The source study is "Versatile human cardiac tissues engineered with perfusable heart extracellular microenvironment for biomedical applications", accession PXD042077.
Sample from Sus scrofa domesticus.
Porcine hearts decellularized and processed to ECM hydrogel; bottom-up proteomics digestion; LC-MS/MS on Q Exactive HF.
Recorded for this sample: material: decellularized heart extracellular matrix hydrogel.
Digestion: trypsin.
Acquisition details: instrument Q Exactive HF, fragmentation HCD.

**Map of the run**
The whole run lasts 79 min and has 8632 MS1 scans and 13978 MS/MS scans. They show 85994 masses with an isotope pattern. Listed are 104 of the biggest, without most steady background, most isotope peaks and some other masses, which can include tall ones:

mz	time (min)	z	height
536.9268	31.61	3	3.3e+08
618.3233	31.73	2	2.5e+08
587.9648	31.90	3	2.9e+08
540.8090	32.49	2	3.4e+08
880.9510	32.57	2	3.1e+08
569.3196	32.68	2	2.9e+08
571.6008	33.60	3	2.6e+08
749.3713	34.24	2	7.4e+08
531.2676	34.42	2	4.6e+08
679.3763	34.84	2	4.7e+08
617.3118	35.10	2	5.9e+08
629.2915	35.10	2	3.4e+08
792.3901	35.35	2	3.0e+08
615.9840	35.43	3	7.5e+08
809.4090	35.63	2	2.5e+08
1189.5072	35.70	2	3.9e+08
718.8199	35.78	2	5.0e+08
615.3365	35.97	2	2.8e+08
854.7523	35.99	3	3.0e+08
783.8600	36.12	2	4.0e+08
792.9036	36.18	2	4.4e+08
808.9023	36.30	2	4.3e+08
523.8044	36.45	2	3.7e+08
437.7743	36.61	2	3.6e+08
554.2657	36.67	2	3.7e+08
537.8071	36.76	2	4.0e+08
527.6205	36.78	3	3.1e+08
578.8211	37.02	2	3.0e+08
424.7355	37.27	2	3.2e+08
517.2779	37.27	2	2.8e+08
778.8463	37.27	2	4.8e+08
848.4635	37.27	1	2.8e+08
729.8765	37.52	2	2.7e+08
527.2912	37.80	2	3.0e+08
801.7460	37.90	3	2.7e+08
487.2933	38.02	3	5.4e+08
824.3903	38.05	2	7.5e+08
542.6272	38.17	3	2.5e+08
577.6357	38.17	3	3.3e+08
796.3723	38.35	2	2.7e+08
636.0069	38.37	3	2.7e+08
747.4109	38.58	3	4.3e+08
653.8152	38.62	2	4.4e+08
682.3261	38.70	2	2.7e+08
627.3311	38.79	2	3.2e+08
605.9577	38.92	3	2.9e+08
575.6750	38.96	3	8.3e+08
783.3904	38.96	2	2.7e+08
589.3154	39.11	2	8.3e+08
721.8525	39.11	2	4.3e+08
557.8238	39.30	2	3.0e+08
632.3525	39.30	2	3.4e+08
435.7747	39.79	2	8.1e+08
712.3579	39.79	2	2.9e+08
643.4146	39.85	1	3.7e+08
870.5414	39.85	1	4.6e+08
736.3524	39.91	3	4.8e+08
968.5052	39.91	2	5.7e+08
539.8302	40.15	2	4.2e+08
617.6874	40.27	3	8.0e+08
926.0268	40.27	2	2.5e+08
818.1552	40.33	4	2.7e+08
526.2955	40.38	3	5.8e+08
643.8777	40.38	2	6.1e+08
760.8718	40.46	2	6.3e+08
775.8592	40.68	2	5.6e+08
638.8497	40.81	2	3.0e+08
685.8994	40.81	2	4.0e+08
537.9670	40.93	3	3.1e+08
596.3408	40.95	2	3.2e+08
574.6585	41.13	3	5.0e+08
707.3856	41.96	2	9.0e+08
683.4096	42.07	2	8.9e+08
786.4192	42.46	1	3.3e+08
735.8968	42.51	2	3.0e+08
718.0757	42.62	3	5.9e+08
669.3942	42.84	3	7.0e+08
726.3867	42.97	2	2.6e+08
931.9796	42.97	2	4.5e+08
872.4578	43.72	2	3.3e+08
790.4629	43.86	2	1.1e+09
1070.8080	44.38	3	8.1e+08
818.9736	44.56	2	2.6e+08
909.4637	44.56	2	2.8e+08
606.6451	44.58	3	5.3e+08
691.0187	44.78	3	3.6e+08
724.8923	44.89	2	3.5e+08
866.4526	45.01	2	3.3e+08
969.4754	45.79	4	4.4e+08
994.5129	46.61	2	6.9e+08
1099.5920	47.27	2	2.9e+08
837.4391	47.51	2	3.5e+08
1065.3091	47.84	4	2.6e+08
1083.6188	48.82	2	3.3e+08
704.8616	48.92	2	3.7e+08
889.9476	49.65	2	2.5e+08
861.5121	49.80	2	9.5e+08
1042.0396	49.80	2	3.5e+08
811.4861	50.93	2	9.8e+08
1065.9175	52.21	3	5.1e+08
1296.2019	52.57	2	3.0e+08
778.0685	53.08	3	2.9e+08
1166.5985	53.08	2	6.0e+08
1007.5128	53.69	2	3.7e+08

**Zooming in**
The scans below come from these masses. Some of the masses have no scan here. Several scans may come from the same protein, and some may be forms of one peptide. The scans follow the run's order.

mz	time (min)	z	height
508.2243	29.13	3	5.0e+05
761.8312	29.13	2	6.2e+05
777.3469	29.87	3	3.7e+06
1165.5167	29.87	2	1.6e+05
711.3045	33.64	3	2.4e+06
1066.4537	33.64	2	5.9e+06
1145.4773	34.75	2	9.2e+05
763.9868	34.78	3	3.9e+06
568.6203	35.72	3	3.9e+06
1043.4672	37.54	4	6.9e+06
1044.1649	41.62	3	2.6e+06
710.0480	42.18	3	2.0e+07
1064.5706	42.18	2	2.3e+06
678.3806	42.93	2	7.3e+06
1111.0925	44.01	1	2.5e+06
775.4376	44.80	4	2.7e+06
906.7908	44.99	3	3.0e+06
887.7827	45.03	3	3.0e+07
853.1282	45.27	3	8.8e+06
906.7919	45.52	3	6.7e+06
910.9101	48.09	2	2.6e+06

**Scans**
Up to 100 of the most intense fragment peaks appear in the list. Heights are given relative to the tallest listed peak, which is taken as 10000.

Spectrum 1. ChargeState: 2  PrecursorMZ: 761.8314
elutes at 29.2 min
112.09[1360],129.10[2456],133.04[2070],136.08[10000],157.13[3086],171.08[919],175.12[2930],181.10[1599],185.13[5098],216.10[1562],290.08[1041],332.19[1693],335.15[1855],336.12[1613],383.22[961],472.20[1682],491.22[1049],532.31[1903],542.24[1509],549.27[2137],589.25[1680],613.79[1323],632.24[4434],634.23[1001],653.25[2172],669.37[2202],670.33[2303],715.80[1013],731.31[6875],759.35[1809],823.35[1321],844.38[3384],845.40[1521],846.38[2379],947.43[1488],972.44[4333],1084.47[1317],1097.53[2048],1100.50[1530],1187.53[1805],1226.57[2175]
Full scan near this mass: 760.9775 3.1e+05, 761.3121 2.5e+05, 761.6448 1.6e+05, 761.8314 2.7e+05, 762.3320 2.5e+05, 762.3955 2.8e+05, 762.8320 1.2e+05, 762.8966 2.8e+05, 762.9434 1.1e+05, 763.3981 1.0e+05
Peak annotations: R-17 immonium (112.09) | C(cam) immonium (133.04) | Y immonium (136.08) | y1 (175.12) | int SQ (216.10) | y2 (335.15) | b3 (336.12) | y3 (472.20) | y8-17^2+ (542.24) | y4 (632.24) | y5 (731.31) | y6 (844.38) | y7 (972.44) | y8 (1100.50) | y9 (1187.53)
ID: DGYSQQIVC[Carbamidomethyl]HC[Carbamidomethyl]R
How sure: 99%
Protein: Laminin subunit beta 2 (A0A8D1VWC1)

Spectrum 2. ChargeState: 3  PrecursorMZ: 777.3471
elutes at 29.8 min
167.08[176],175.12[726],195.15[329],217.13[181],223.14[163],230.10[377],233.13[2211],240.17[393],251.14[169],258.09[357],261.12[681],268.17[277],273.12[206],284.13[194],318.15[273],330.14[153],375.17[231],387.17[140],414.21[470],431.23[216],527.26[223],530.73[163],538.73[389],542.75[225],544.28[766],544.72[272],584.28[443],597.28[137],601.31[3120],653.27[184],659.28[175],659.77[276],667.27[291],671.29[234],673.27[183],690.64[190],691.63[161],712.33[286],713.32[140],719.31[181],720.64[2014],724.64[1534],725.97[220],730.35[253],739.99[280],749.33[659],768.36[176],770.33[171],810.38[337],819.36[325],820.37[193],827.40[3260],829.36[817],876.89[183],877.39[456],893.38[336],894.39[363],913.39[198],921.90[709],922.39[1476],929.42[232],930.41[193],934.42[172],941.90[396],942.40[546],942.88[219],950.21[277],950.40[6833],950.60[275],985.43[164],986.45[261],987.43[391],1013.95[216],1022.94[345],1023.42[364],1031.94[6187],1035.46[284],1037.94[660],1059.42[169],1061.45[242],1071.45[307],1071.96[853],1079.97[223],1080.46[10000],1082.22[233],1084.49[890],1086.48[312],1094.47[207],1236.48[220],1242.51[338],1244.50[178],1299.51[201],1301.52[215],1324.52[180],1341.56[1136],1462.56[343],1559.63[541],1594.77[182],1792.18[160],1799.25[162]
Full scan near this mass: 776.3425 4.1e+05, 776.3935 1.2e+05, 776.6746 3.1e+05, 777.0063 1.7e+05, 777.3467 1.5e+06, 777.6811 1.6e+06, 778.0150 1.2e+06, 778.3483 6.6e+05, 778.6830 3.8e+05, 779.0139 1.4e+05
Peak annotations: y1 (175.12) | int PC[Carbamidomethyl]-28 (230.10) | int PY-28 (233.13) | a2 (240.17) | int PC[Carbamidomethyl] (258.09) | int PY (261.12) | b2 (268.17) | int PEG (284.13) | int PYG (318.15) | int PYGG (375.17) | y8^2+ (414.21) | b3 (431.23) | b5-18 (527.26) | y10^2+ (542.75) | y5 (544.28) | y6-17 (584.28) | y6 (601.31) | y12^2+ (671.29) | y7-18 (712.33) | y7-17 (713.32) | y19^3+ (720.64) | y7 (730.35) | y13^2+ (749.33) | y8-17 (810.38) | y8 (827.40) | y14^2+ (829.36) | y15^2+ (893.38) | y16-17^2+ (913.39) | y16^2+ (921.90) | y16^2+ isotope (922.39) | b16^2+ (942.40) | y17^2+ (950.40) | y9 (987.43) | y18-18^2+ (1022.94) | y18-17^2+ (1023.42) | y18^2+ (1031.94) | y19-18^2+ (1071.45) | y19-17^2+ (1071.96) | y19^2+ (1080.46) | y10 (1084.49) | y12 (1341.56)
ID: [Carbamidomethyl]-LPYGGQC[Carbamidomethyl]RPC[Carbamidomethyl]PC[Carbamidomethyl]PEGPGSQR
How sure: 85%
Protein: Laminin subunit beta 2 (A0A8D1VWC1)

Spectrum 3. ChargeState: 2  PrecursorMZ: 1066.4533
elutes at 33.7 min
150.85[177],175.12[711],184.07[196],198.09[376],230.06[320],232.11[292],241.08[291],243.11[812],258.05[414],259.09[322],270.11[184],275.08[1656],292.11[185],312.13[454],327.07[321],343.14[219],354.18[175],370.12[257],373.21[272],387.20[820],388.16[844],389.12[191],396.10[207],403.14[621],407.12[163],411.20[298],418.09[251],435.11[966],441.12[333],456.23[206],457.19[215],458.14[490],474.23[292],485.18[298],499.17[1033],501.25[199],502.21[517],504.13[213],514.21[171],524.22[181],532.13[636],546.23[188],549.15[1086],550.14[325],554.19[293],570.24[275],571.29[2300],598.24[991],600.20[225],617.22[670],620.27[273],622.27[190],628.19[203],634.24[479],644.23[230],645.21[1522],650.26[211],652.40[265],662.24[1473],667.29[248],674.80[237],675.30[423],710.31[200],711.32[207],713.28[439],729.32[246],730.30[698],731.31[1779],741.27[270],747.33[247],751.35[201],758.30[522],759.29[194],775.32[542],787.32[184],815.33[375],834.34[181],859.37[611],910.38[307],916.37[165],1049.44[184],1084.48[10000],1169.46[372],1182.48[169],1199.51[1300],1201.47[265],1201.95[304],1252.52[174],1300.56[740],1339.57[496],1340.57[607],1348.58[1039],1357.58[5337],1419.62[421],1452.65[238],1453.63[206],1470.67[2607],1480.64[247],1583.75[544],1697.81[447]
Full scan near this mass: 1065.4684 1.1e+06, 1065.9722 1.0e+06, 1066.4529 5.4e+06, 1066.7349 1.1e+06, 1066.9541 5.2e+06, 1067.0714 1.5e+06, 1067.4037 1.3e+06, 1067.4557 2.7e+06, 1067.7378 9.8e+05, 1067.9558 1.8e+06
Peak annotations: y1 (175.12) | b2-17 (258.05) | b2 (275.08) | int PQQ (354.18) | y3 (387.20) | int C[Carbamidomethyl]NL (388.16) | int NC[Carbamidomethyl]N (389.12) | a3 (407.12) | b3-17 (418.09) | b3 (435.11) | y4 (474.23) | int C[Carbamidomethyl]NLL (501.25) | int NC[Carbamidomethyl]NL (502.21) | int PQQC[Carbamidomethyl] (514.21) | b4-17 (532.13) | b4 (549.15) | y5 (571.29) | a5 (634.24) | b5-18 (644.23) | b5-17 (645.21) | b5 (662.24) | y6 (731.31) | a6 (747.33) | b6-17 (758.30) | b6 (775.32) | y7 (859.37) | b8-17 (916.37) | y9 (1084.48) | y10-17 (1182.48) | y10 (1199.51) | y11 (1300.56) | y12-18 (1339.57) | y12-17 (1340.57) | y12 (1357.58) | y13-18 (1452.65) | y13-17 (1453.63) | y13 (1470.67) | y14 (1583.75)
ID: C[Carbamidomethyl]NC[Carbamidomethyl]NLLGTDPQQC[Carbamidomethyl]PSPDR
How sure: 99%
Protein: Laminin subunit beta 2 (A0A8D1VWC1)

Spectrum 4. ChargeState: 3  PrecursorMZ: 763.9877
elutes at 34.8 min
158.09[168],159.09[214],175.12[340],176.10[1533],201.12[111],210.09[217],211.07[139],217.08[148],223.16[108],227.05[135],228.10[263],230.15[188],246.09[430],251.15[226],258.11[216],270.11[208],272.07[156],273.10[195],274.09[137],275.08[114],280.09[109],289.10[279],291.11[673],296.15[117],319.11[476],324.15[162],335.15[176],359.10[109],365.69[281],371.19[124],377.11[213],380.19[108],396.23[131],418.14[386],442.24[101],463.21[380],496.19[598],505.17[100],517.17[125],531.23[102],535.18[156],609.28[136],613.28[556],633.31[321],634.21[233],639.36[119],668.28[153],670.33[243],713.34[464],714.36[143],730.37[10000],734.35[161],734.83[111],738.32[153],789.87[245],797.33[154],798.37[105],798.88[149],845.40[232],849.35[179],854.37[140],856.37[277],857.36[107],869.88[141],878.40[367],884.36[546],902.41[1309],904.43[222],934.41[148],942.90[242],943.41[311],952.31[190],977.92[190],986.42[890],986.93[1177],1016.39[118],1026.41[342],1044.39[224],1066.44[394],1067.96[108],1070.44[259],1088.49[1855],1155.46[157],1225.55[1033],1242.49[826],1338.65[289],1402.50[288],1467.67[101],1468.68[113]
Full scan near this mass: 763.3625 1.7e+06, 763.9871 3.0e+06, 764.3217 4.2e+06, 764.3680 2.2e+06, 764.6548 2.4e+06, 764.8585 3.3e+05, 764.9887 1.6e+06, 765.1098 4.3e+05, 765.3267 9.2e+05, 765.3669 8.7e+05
Peak annotations: y1-17 (158.09) | W immonium (159.09) | y1 (175.12) | int SE (217.08) | int LH-28 (223.16) | int LH (251.15) | int QE (258.11) | int GDP (270.11) | int C[Carbamidomethyl]Q (289.10) | a2 (291.11) | int HW-28 (296.15) | b2 (319.11) | int HW (324.15) | y2 (335.15) | y6^2+ (365.69) | int QEL (371.19) | int C[Carbamidomethyl]SE (377.11) | int ELH (380.19) | int PGLQ (396.23) | int EC[Carbamidomethyl]Q (418.14) | y3 (463.21) | int HWGD (496.19) | int SEC[Carbamidomethyl]Q (505.17) | b4-18 (517.17) | int C[Carbamidomethyl]QEL (531.23) | b4 (535.18) | y10^2+ (613.28) | y5 (633.31) | y6-17 (713.34) | y6 (730.37) | y12^2+ (734.35) | y13-17^2+ (789.87) | y13^2+ (798.37) | y7 (845.40) | y14-17^2+ (869.88) | y14^2+ (878.40) | y8 (902.41) | y15-17^2+ (934.41) | y15^2+ (942.90) | b7 (952.31) | y16-17^2+ (977.92) | y16^2+ (986.42) | y16^2+ isotope (986.93) | y17^2+ (1066.44) | y9 (1088.49) | y10 (1225.55) | y11 (1338.65) | y12 (1467.67) | y12 isotope (1468.68)
ID: [Carbamidomethyl]-TC[Carbamidomethyl]SEC[Carbamidomethyl]QELHWGDPGLQC[Carbamidomethyl]R
How sure: 85%
Protein: Laminin subunit beta 2 (A0A8D1VWC1)

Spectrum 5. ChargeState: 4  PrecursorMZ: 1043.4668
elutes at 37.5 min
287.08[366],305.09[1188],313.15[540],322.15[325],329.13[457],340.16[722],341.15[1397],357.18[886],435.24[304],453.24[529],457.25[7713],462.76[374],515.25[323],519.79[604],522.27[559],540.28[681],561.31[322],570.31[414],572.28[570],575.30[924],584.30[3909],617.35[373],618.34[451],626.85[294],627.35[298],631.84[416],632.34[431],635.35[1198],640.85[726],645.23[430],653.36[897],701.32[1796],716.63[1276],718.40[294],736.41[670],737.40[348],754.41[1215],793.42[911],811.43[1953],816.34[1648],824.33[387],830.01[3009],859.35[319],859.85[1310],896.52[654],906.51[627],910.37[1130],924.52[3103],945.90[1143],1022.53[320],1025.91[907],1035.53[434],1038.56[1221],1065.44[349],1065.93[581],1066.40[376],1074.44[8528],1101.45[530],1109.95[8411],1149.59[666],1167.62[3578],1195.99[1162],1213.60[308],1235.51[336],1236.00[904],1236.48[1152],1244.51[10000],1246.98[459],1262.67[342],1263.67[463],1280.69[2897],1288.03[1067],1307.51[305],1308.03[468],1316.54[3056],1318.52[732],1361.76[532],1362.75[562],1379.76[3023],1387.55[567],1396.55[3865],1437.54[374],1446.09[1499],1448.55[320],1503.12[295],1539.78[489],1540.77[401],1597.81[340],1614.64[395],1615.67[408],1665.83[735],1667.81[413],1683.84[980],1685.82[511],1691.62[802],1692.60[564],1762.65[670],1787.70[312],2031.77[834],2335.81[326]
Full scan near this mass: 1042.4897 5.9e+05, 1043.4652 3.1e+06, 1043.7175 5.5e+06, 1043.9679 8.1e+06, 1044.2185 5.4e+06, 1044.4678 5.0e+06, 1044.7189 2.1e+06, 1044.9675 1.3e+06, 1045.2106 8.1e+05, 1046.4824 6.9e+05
Peak annotations: int C[Carbamidomethyl]GS-18 (287.08) | int C[Carbamidomethyl]GS (305.09) | b3-18 (322.15) | int APC[Carbamidomethyl] (329.13) | b3 (340.16) | int PGDA (341.15) | int INE (357.18) | b4-18 (435.24) | b4 (453.24) | y4 (457.25) | b9^2+ (462.76) | b10^2+ (519.79) | b5-18 (522.27) | b5 (540.28) | y5 (572.28) | b11-18^2+ (575.30) | b11^2+ (584.30) | b12-18^2+ (631.84) | b12-18^2+ isotope (632.34) | b6-18 (635.35) | b12^2+ (640.85) | b6 (653.36) | y6 (701.32) | y20^3+ (716.63) | b7-18 (736.41) | b7 (754.41) | b8-18 (793.42) | b8 (811.43) | y24^3+ (830.01) | y16^2+ (859.85) | a9 (896.52) | b9-18 (906.51) | y17^2+ (910.37) | b9 (924.52) | y18^2+ (945.90) | y19^2+ (1025.91) | b10 (1038.56) | y20-18^2+ (1065.44) | y20-17^2+ (1065.93) | y20^2+ (1074.44) | y21-17^2+ (1101.45) | y21^2+ (1109.95) | b11-18 (1149.59) | y23^2+ (1195.99) | y24-18^2+ (1235.51) | y24-17^2+ (1236.00) | y24^2+ (1244.51) | b12-18 (1262.67) | b12-18 isotope (1263.67) | b12 (1280.69) | y25^2+ (1288.03) | y26-18^2+ (1307.51) | y26-17^2+ (1308.03) | y26^2+ (1316.54) | b13-18 (1361.76) | b13 (1379.76) | y27-18^2+ (1387.55) | y27^2+ (1396.55) | y28^2+ (1446.09) | b14 (1539.78) | y15-17 (1614.64) | y31-17^2+ (1615.67) | b16-18 (1665.83) | b16 (1683.84)
ID: THTLSLTGINELVC[Carbamidomethyl]GSPGDAPC[Carbamidomethyl]ATSPC[Carbamidomethyl]GGAGC[Carbamidomethyl]RDEDGQPR
How sure: 99%
Protein: Laminin subunit beta 2 (A0A8D1VWC1)

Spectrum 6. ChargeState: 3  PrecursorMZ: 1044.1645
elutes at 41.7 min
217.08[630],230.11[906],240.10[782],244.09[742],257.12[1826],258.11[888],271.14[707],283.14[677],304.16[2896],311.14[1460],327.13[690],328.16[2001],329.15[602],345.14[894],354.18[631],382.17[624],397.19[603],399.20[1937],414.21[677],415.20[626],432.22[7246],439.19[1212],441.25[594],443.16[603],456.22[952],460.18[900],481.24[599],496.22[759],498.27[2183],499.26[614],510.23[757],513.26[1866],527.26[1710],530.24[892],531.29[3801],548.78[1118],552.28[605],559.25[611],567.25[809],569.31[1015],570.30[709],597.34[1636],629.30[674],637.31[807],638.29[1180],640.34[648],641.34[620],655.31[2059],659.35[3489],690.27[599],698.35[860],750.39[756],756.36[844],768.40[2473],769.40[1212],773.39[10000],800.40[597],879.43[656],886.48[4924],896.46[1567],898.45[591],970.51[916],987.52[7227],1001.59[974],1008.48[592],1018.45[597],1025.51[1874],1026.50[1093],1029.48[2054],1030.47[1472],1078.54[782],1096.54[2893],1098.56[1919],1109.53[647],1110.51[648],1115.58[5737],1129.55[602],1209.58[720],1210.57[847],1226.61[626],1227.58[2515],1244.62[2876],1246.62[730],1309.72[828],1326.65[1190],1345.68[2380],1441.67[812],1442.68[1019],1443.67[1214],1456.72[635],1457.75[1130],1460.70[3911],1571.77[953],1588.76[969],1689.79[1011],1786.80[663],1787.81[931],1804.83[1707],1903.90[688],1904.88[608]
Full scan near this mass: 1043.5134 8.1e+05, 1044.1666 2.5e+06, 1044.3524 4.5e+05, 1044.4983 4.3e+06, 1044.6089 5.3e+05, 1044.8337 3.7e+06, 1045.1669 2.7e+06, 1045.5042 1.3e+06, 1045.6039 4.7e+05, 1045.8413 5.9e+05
Peak annotations: int DT (217.08) | int TQ (230.11) | b3-17 (240.10) | int QD (244.09) | b3 (257.12) | int QE (258.11) | int AAQ (271.14) | y2 (304.16) | b4-17 (311.14) | int DTQ-18 (327.13) | b4 (328.16) | int QEA (329.15) | int DTQ (345.14) | b5-17 (382.17) | b5 (399.20) | y3-18 (414.21) | y3-17 (415.20) | y3 (432.22) | a6 (499.26) | b6-17 (510.23) | b6 (527.26) | y4 (531.29) | b7-17 (567.25) | b8-18 (637.31) | b8-17 (638.29) | y5-18 (641.34) | b8 (655.31) | y5 (659.35) | b9-18 (750.39) | y6-17 (756.36) | b9 (768.40) | y6 (773.39) | b10-17 (879.43) | y7 (886.48) | b10 (896.46) | y8-17 (970.51) | y8 (987.52) | b11-17 (1008.48) | b11 (1025.51) | b12-18 (1078.54) | b12 (1096.54) | y9-17 (1098.56) | y9 (1115.58) | b13-18 (1209.58) | y10-18 (1226.61) | b13 (1227.58) | y10 (1244.62) | b14 (1326.65) | y11 (1345.68) | b15 (1441.67) | y12-18 (1442.68) | y12-17 (1443.67) | y12 (1460.70) | y13 (1588.76) | y15-18 (1786.80) | y15-17 (1787.81) | y15 (1804.83) | y16 (1903.90)
ID: AQGAAQGAIQEAMVDTQDTEQTLNQVQER
How sure: 99%
Protein: Laminin subunit beta 2 (A0A8D1VWC1)

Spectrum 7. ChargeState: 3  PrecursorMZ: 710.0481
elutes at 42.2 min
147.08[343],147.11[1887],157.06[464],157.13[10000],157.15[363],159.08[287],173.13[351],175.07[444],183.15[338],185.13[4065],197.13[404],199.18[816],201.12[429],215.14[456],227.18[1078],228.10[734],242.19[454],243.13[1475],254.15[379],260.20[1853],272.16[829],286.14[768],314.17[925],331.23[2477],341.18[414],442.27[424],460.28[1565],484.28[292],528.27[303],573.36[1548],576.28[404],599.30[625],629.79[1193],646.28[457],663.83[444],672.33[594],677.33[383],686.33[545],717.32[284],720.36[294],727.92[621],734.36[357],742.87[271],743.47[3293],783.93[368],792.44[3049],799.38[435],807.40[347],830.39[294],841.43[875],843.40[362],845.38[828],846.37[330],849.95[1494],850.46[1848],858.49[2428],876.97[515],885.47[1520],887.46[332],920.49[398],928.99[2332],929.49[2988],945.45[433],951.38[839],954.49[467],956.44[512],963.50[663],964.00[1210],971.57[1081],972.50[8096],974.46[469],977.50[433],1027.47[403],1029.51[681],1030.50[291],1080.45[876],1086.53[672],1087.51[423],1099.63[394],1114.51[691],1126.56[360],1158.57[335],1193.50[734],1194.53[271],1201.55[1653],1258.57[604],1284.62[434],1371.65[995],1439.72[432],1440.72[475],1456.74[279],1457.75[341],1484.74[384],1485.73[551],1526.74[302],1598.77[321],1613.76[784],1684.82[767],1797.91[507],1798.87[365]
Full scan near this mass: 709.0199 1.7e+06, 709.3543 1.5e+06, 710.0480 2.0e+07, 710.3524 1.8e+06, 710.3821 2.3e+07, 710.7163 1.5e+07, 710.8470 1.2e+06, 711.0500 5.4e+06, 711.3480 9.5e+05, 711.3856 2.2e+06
Peak annotations: int SS-28 (147.08) | y1 (147.11) | int SS-18 (157.06) | a2 (157.13) | int SA (159.08) | int LS-28 (173.13) | int SS (175.07) | b2 (185.13) | int LL-28 (199.18) | int LS (201.12) | int LE-28 (215.14) | int LL (227.18) | y2-18 (242.19) | int LE (243.13) | b3-18 (254.15) | y2 (260.20) | b3 (272.16) | int LDG (286.14) | int LEA (314.17) | y3 (331.23) | b4-18 (341.18) | y4-18 (442.27) | y4 (460.28) | y5 (573.36) | y13^2+ (727.92) | y7 (743.47) | y14-17^2+ (783.93) | y14^2+ (792.44) | b8 (830.39) | y15-17^2+ (841.43) | y15^2+ (849.95) | y15^2+ isotope (850.46) | y8 (858.49) | y16-17^2+ (876.97) | y16^2+ (885.47) | y17-17^2+ (920.49) | y17^2+ (928.99) | y17^2+ isotope (929.49) | y18-18^2+ (963.50) | y18-17^2+ (964.00) | y9 (971.57) | y18^2+ (972.50) | b10 (1029.51) | y10 (1099.63) | b17 (1797.91)
ID: ALSSADERAQQLDGLLEALK
How sure: 99%
Protein: Laminin subunit beta 2 (A0A8D1VWC1)

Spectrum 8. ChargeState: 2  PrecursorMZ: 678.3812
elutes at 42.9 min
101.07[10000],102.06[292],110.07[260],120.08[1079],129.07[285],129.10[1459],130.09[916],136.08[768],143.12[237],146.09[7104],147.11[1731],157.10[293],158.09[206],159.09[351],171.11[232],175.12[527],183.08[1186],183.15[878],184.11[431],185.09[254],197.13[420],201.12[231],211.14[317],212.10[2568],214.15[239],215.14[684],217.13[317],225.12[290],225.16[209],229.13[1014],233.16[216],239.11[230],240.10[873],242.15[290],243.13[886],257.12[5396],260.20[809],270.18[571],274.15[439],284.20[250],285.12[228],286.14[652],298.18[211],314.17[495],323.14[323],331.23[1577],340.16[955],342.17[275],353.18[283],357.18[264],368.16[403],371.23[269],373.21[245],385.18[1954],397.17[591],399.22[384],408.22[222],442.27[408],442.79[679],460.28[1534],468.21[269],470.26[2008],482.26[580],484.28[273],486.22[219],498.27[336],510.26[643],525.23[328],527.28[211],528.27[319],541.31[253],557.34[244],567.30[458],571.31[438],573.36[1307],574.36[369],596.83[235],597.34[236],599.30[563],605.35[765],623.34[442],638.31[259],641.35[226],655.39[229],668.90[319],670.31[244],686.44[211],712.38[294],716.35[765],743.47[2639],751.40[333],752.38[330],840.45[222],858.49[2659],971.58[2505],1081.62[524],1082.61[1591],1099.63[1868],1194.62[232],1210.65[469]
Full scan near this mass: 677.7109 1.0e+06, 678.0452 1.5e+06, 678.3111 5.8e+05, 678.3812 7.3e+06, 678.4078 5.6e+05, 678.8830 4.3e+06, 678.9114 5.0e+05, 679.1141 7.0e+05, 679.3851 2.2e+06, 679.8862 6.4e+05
Compared with scan 7, the neutral mass is about 772.37 Da lighter. Shared peaks include scan 7's y2, y3, y4, y5, y7, y8, y9 and y10.
Peak annotations: a1 (101.07) | E immonium (102.06) | b1 (129.07) | y1-18 (129.10) | y1-17 (130.09) | int GL-28 (143.12) | y1 (147.11) | int GL (171.11) | int QL-28 (214.15) | int LE-28 (215.14) | int LE-18 (225.12) | a2 (229.13) | b2-18 (239.11) | b2-17 (240.10) | int QL (242.15) | int LE (243.13) | b2 (257.12) | y2 (260.20) | int GLL (284.20) | int LDG (286.14) | int LEA (314.17) | y3 (331.23) | b3-17 (368.16) | b3 (385.18) | int LDGL (399.22) | y4-18 (442.27) | y4 (460.28) | b4 (498.27) | y10-18^2+ (541.31) | y5 (573.36) | y11-18^2+ (605.35) | b6 (670.31) | y6 (686.44) | y7 (743.47) | y8 (858.49) | y9 (971.58) | y10-18 (1081.62) | y10-17 (1082.61) | y10 (1099.63)
ID: [Carbamidomethyl]-AQQLDGLLEALK
How sure: 70%
Protein: Laminin subunit beta 2 (A0A8D1VWC1), if the peptide is right

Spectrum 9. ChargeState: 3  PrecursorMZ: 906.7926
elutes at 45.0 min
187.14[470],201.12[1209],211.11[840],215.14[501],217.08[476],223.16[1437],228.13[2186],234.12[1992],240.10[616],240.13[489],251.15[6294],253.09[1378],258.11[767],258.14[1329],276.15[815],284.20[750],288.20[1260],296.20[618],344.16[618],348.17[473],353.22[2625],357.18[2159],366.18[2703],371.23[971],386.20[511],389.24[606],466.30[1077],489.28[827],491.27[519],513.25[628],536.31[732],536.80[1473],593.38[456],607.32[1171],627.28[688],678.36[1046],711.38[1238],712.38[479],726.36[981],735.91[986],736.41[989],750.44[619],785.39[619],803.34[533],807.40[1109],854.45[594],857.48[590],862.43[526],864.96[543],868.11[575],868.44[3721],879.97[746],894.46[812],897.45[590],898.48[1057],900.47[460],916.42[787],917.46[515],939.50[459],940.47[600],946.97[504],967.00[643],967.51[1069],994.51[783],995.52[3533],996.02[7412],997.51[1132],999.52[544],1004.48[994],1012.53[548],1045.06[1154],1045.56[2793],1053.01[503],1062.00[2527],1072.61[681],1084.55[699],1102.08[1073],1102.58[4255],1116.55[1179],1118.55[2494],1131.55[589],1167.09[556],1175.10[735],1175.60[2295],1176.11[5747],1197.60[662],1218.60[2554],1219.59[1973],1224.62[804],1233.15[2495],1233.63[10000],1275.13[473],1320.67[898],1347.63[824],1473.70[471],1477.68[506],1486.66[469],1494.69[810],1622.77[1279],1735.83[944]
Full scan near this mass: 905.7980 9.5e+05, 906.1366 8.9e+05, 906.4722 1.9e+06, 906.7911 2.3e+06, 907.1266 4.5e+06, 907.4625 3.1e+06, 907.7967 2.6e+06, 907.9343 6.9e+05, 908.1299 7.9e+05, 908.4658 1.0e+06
Peak annotations: b2-17 (211.11) | b2 (228.13) | y2-18 (258.14) | y2 (276.15) | b3 (357.18) | y3-18 (386.20) | y5 (711.38) | y14^2+ (868.44) | y6 (897.45) | y19-17^2+ (1116.55) | y8 (1131.55) | y9 (1218.60) | y10 (1347.63) | y11-17 (1477.68) | y11 (1494.69) | y13 (1622.77) | y14 (1735.83)
ID: VQELQQTGVLGAFESSFWH[Carbamidomethyl]IQEK
How sure: 75%
Protein: Laminin subunit beta 2 (A0A8D1VWC1), if the peptide is right

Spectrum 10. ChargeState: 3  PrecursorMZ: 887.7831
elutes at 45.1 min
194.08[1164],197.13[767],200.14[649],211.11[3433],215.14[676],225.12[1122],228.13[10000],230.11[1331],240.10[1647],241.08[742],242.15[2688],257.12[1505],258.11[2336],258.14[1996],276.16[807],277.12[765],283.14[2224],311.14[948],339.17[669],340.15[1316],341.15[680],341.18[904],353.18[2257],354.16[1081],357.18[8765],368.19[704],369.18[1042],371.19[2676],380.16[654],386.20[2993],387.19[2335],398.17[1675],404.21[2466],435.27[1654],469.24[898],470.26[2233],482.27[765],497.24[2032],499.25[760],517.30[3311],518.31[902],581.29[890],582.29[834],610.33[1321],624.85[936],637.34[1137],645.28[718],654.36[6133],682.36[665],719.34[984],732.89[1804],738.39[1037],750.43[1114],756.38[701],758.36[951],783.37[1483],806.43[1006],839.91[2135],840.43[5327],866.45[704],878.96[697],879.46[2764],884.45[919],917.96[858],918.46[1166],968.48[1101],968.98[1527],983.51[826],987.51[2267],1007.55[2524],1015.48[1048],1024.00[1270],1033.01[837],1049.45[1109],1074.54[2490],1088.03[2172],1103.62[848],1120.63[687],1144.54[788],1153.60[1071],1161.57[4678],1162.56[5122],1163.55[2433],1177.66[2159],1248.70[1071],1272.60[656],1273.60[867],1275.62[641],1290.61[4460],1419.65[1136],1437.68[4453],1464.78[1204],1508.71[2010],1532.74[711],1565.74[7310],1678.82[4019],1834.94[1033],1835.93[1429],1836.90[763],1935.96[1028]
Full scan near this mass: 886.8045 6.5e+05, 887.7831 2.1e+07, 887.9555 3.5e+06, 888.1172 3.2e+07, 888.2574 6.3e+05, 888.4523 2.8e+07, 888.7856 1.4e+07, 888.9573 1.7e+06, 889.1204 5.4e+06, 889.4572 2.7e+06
Peak annotations: a2 (200.14) | b2-17 (211.11) | b2 (228.13) | int QT (230.11) | int QE-18 (240.10) | int LQ (242.15) | int QQ (257.12) | int QE (258.11) | y2-18 (258.14) | y2 (276.16) | int FE (277.12) | b3-18 (339.17) | b3-17 (340.15) | int QEL-18 (353.18) | b3 (357.18) | int QEL (371.19) | y3-18 (386.20) | y3-17 (387.19) | y3 (404.21) | b4 (470.26) | int QELQ (499.25) | y4 (517.30) | y9^2+ (581.29) | y5-17 (637.34) | y5 (654.36) | y11^2+ (719.34) | y13^2+ (783.37) | y14^2+ (839.91) | y6 (840.43) | b8-18 (866.45) | b8 (884.45) | y16^2+ (917.96) | y16^2+ isotope (918.46) | y17^2+ (968.48) | y17^2+ isotope (968.98) | b9 (983.51) | y7 (987.51) | y18-17^2+ (1024.00) | y8 (1074.54) | y19-17^2+ (1088.03) | y9-17 (1144.54) | y9 (1161.57) | y9 isotope (1162.56) | y10-18 (1272.60) | y10-18 isotope (1273.60) | y10 (1290.61) | y11 (1437.68) | y12 (1508.71) | y13 (1565.74) | y14 (1678.82) | y17 (1935.96)
ID: VQELQQTGVLGAFESSFWHIQEK
How sure: 99%
Protein: Laminin subunit beta 2 (A0A8D1VWC1)

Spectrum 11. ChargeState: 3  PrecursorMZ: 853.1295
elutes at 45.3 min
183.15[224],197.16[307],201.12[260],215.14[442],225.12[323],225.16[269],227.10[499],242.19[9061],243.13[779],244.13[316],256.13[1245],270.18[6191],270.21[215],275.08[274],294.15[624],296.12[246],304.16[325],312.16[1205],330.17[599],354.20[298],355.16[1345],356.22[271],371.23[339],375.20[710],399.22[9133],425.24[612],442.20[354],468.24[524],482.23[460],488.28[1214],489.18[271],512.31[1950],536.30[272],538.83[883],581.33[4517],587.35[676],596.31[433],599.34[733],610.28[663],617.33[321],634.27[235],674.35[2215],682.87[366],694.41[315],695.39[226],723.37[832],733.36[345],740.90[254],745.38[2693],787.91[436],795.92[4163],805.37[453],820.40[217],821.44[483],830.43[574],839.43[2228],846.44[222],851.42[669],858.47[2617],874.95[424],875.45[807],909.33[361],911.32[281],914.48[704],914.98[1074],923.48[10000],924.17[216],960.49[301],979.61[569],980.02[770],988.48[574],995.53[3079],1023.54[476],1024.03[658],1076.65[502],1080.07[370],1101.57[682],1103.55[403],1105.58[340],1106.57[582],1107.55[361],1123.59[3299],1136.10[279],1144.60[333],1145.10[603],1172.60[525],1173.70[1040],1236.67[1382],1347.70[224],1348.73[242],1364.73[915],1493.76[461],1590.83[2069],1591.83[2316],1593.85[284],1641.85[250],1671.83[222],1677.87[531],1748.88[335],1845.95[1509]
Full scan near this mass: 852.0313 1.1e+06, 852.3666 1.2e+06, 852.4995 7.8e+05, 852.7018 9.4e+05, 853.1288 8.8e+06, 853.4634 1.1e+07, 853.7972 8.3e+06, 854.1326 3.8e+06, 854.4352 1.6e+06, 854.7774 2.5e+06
Peak annotations: int LS (201.12) | int LE-28 (215.14) | int LE-18 (225.12) | int PE (227.10) | a2 (242.19) | int LE (243.13) | int PAS (256.13) | b2 (270.18) | y2 (304.16) | int ELS-18 (312.16) | int ELS (330.17) | int PEQ (355.16) | int LEL (356.22) | a3 (371.23) | y3 (375.20) | b3 (399.22) | int SPEQ (442.20) | int PEQI (468.24) | int PASPE (482.23) | y4 (488.28) | b4 (512.31) | b5-18 (581.33) | int PEQIQ (596.31) | b5 (599.34) | int PASPEQ (610.28) | y5 (617.33) | y6 (674.35) | y12^2+ (682.87) | b6-18 (694.41) | int PEQIQH (733.36) | y7 (745.38) | y14^2+ (795.92) | y15-18^2+ (830.43) | y15^2+ (839.43) | y8 (858.47) | y16^2+ (874.95) | y16^2+ isotope (875.45) | y17-18^2+ (914.48) | y17-17^2+ (914.98) | y17^2+ (923.48) | y18^2+ (980.02) | y9 (995.53) | y19^2+ (1023.54) | y20^2+ (1080.07) | y10-18 (1105.58) | y10-17 (1106.57) | y10 (1123.59) | y21-17^2+ (1136.10) | y21^2+ (1144.60) | y21^2+ isotope (1145.10) | y11 (1236.67) | y12-17 (1347.70) | y12 (1364.73) | y13 (1493.76) | y14 (1590.83) | y14 isotope (1591.83) | y15 (1677.87) | y16 (1748.88) | y17 (1845.95)
ID: [Carbamidomethyl]-VLELSIPASPEQIQHLAGEIAER
How sure: 70%
Protein: Laminin subunit beta 2 (A0A8D1VWC1), if the peptide is right

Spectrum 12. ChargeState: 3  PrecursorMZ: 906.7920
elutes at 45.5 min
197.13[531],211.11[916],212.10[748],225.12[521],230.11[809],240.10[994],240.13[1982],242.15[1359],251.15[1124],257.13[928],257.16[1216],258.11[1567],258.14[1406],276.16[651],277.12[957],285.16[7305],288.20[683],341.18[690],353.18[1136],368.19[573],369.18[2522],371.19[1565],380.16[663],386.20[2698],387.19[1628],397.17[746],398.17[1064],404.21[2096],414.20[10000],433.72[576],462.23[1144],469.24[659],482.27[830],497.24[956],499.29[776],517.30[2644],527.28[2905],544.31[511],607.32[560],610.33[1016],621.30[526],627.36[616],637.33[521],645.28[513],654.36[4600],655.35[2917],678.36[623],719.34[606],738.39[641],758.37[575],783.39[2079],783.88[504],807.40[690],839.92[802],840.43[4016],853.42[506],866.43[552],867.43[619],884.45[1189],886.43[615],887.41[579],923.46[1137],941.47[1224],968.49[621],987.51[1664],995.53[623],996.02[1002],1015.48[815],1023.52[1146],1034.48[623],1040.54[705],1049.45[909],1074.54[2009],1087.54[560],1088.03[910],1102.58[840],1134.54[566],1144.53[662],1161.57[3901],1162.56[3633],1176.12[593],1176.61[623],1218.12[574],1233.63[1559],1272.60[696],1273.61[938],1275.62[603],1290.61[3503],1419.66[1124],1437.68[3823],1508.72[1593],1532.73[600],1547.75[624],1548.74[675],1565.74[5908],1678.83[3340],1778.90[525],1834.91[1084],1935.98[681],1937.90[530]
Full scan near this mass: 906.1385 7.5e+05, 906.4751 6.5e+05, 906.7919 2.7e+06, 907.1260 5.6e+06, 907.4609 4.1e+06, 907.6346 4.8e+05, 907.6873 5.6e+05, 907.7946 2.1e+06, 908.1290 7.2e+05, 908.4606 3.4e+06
Relative to scan 10, the neutral mass is about 57.03 Da heavier. Shared peaks include that scan's y11, y11^2+, y12, y13, y14, y14^2+, y17 and y17^2+. Moved by the same mass: that scan's b2 to 285.16, b3 to 414.20, b4 to 527.28, b8 to 941.47, b9 to 1040.54.
Peak annotations: int QT-18 (212.10) | int QT (230.11) | int QE-18 (240.10) | int LQ (242.15) | int HI (251.15) | int QQ (257.13) | a2 (257.16) | int QE (258.11) | y2-18 (258.14) | y2 (276.16) | int FE (277.12) | b2 (285.16) | int QEL-18 (353.18) | int QEL (371.19) | a3 (386.20) | y3-17 (387.19) | b3-17 (397.17) | y3 (404.21) | b3 (414.20) | y4-18 (499.29) | y4 (517.30) | b4 (527.28) | b5-18 (637.33) | y5 (654.36) | y11^2+ (719.34) | y14^2+ (839.92) | y6 (840.43) | b7-18 (866.43) | b7 (884.45) | b8-18 (923.46) | b8 (941.47) | y17^2+ (968.49) | y7 (987.51) | b9-17 (1023.52) | b9 (1040.54) | y8 (1074.54) | y19-18^2+ (1087.54) | y19-17^2+ (1088.03) | y9 (1161.57) | y10-18 (1272.60) | y10-18 isotope (1273.61) | y10 (1290.61) | y11 (1437.68) | y12 (1508.72) | y13 (1565.74) | y14 (1678.83) | y16 (1834.91) | y17 (1935.98)
ID: [Carbamidomethyl]-VQELQQTGVLGAFESSFWHIQEK
How sure: 70%
Protein: Laminin subunit beta 2 (A0A8D1VWC1), if the peptide is right

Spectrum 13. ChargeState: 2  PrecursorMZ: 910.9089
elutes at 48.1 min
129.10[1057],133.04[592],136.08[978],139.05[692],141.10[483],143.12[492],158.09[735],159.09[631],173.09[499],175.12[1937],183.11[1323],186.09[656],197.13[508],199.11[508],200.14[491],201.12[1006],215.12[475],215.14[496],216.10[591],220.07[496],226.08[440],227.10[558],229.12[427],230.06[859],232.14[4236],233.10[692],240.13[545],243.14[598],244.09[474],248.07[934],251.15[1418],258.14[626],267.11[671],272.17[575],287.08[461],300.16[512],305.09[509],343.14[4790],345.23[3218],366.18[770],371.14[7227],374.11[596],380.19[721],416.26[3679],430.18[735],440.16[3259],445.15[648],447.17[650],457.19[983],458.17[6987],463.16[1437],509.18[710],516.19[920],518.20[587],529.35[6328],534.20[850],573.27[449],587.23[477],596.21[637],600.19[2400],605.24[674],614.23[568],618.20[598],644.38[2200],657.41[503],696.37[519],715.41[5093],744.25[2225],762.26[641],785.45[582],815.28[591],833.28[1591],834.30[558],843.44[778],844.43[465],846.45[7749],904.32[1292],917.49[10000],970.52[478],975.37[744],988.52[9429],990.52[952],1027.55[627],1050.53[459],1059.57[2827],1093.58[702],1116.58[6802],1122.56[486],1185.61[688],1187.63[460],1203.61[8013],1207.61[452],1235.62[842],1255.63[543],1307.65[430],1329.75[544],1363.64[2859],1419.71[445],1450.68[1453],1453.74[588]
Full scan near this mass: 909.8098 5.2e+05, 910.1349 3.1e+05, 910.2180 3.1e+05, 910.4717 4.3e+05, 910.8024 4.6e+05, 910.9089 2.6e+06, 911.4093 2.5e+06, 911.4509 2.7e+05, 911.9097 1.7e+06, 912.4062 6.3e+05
Peak annotations: C(cam) immonium (133.04) | y1-17 (158.09) | y1 (175.12) | int LS-18 (183.11) | int LS (201.12) | y2-17 (215.12) | int SGA (216.10) | int SC[Carbamidomethyl]-28 (220.07) | int DL (229.12) | a3 (230.06) | y2 (232.14) | int GLS-18 (240.13) | int SC[Carbamidomethyl] (248.07) | int GLS (258.14) | int C[Carbamidomethyl]SG-18 (287.08) | int ADL (300.16) | int C[Carbamidomethyl]SG (305.09) | a4 (343.14) | y3 (345.23) | b4 (371.14) | y4 (416.26) | a5 (430.18) | b5-18 (440.16) | b5 (458.17) | y5 (529.35) | b6-18 (600.19) | b6 (618.20) | y7 (715.41) | b8-18 (744.25) | b8 (762.26) | b9-18 (815.28) | y8 (846.45) | b10 (904.32) | y9 (917.49) | b11 (975.37) | y10 (988.52) | y11 (1059.57) | y12 (1116.58) | y13-18 (1185.61) | y13 (1203.61) | y14 (1363.64) | y15 (1450.68)
ID: C[Pyro-carbamidomethyl]GGLSC[Carbamidomethyl]SGAAAMADLALGR
How sure: 70%
Protein: Laminin subunit beta 2 (A0A8D1VWC1), if the peptide is right

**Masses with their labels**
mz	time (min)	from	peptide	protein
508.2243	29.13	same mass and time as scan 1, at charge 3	DGYSQQIVC[Carbamidomethyl]HC[Carbamidomethyl]R	Laminin subunit beta 2 (A0A8D1VWC1)
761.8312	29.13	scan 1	DGYSQQIVC[Carbamidomethyl]HC[Carbamidomethyl]R	Laminin subunit beta 2 (A0A8D1VWC1)
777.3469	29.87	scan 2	[Carbamidomethyl]-LPYGGQC[Carbamidomethyl]RPC[Carbamidomethyl]PC[Carbamidomethyl]PEGPGSQR	Laminin subunit beta 2 (A0A8D1VWC1)
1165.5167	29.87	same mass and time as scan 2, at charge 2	[Carbamidomethyl]-LPYGGQC[Carbamidomethyl]RPC[Carbamidomethyl]PC[Carbamidomethyl]PEGPGSQR	Laminin subunit beta 2 (A0A8D1VWC1)
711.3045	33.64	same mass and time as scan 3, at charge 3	C[Carbamidomethyl]NC[Carbamidomethyl]NLLGTDPQQC[Carbamidomethyl]PSPDR	Laminin subunit beta 2 (A0A8D1VWC1)
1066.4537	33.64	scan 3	C[Carbamidomethyl]NC[Carbamidomethyl]NLLGTDPQQC[Carbamidomethyl]PSPDR	Laminin subunit beta 2 (A0A8D1VWC1)
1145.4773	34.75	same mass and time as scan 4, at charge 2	[Carbamidomethyl]-TC[Carbamidomethyl]SEC[Carbamidomethyl]QELHWGDPGLQC[Carbamidomethyl]R	Laminin subunit beta 2 (A0A8D1VWC1)
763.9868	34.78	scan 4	[Carbamidomethyl]-TC[Carbamidomethyl]SEC[Carbamidomethyl]QELHWGDPGLQC[Carbamidomethyl]R	Laminin subunit beta 2 (A0A8D1VWC1)
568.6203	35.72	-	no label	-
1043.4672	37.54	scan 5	THTLSLTGINELVC[Carbamidomethyl]GSPGDAPC[Carbamidomethyl]ATSPC[Carbamidomethyl]GGAGC[Carbamidomethyl]RDEDGQPR	Laminin subunit beta 2 (A0A8D1VWC1)
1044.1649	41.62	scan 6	AQGAAQGAIQEAMVDTQDTEQTLNQVQER	Laminin subunit beta 2 (A0A8D1VWC1)
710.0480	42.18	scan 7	ALSSADERAQQLDGLLEALK	Laminin subunit beta 2 (A0A8D1VWC1)
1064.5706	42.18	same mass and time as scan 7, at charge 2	ALSSADERAQQLDGLLEALK	Laminin subunit beta 2 (A0A8D1VWC1)
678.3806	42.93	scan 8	[Carbamidomethyl]-AQQLDGLLEALK (uncertain)	Laminin subunit beta 2 (A0A8D1VWC1), if the peptide is right
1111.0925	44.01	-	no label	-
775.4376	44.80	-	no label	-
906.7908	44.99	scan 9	VQELQQTGVLGAFESSFWH[Carbamidomethyl]IQEK (uncertain)	Laminin subunit beta 2 (A0A8D1VWC1), if the peptide is right
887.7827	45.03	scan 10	VQELQQTGVLGAFESSFWHIQEK	Laminin subunit beta 2 (A0A8D1VWC1)
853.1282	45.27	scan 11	[Carbamidomethyl]-VLELSIPASPEQIQHLAGEIAER (uncertain)	Laminin subunit beta 2 (A0A8D1VWC1), if the peptide is right
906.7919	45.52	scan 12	[Carbamidomethyl]-VQELQQTGVLGAFESSFWHIQEK (uncertain)	Laminin subunit beta 2 (A0A8D1VWC1), if the peptide is right
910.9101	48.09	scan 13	C[Pyro-carbamidomethyl]GGLSC[Carbamidomethyl]SGAAAMADLALGR (uncertain)	Laminin subunit beta 2 (A0A8D1VWC1), if the peptide is right

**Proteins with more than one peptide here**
- Scans 1, 2, 3, 4, 5, 6, 7 and 10: 8 peptides of Laminin subunit beta 2 (A0A8D1VWC1). These scans cover residues 1001-1020, 1029-1040, 1121-1138, 1207-1224, 1298-1320, 1480-1519, 1700-1728 and 1735-1754 of its 1881 residues. Scans 8, 9, 11, 12 and 13 may belong here too.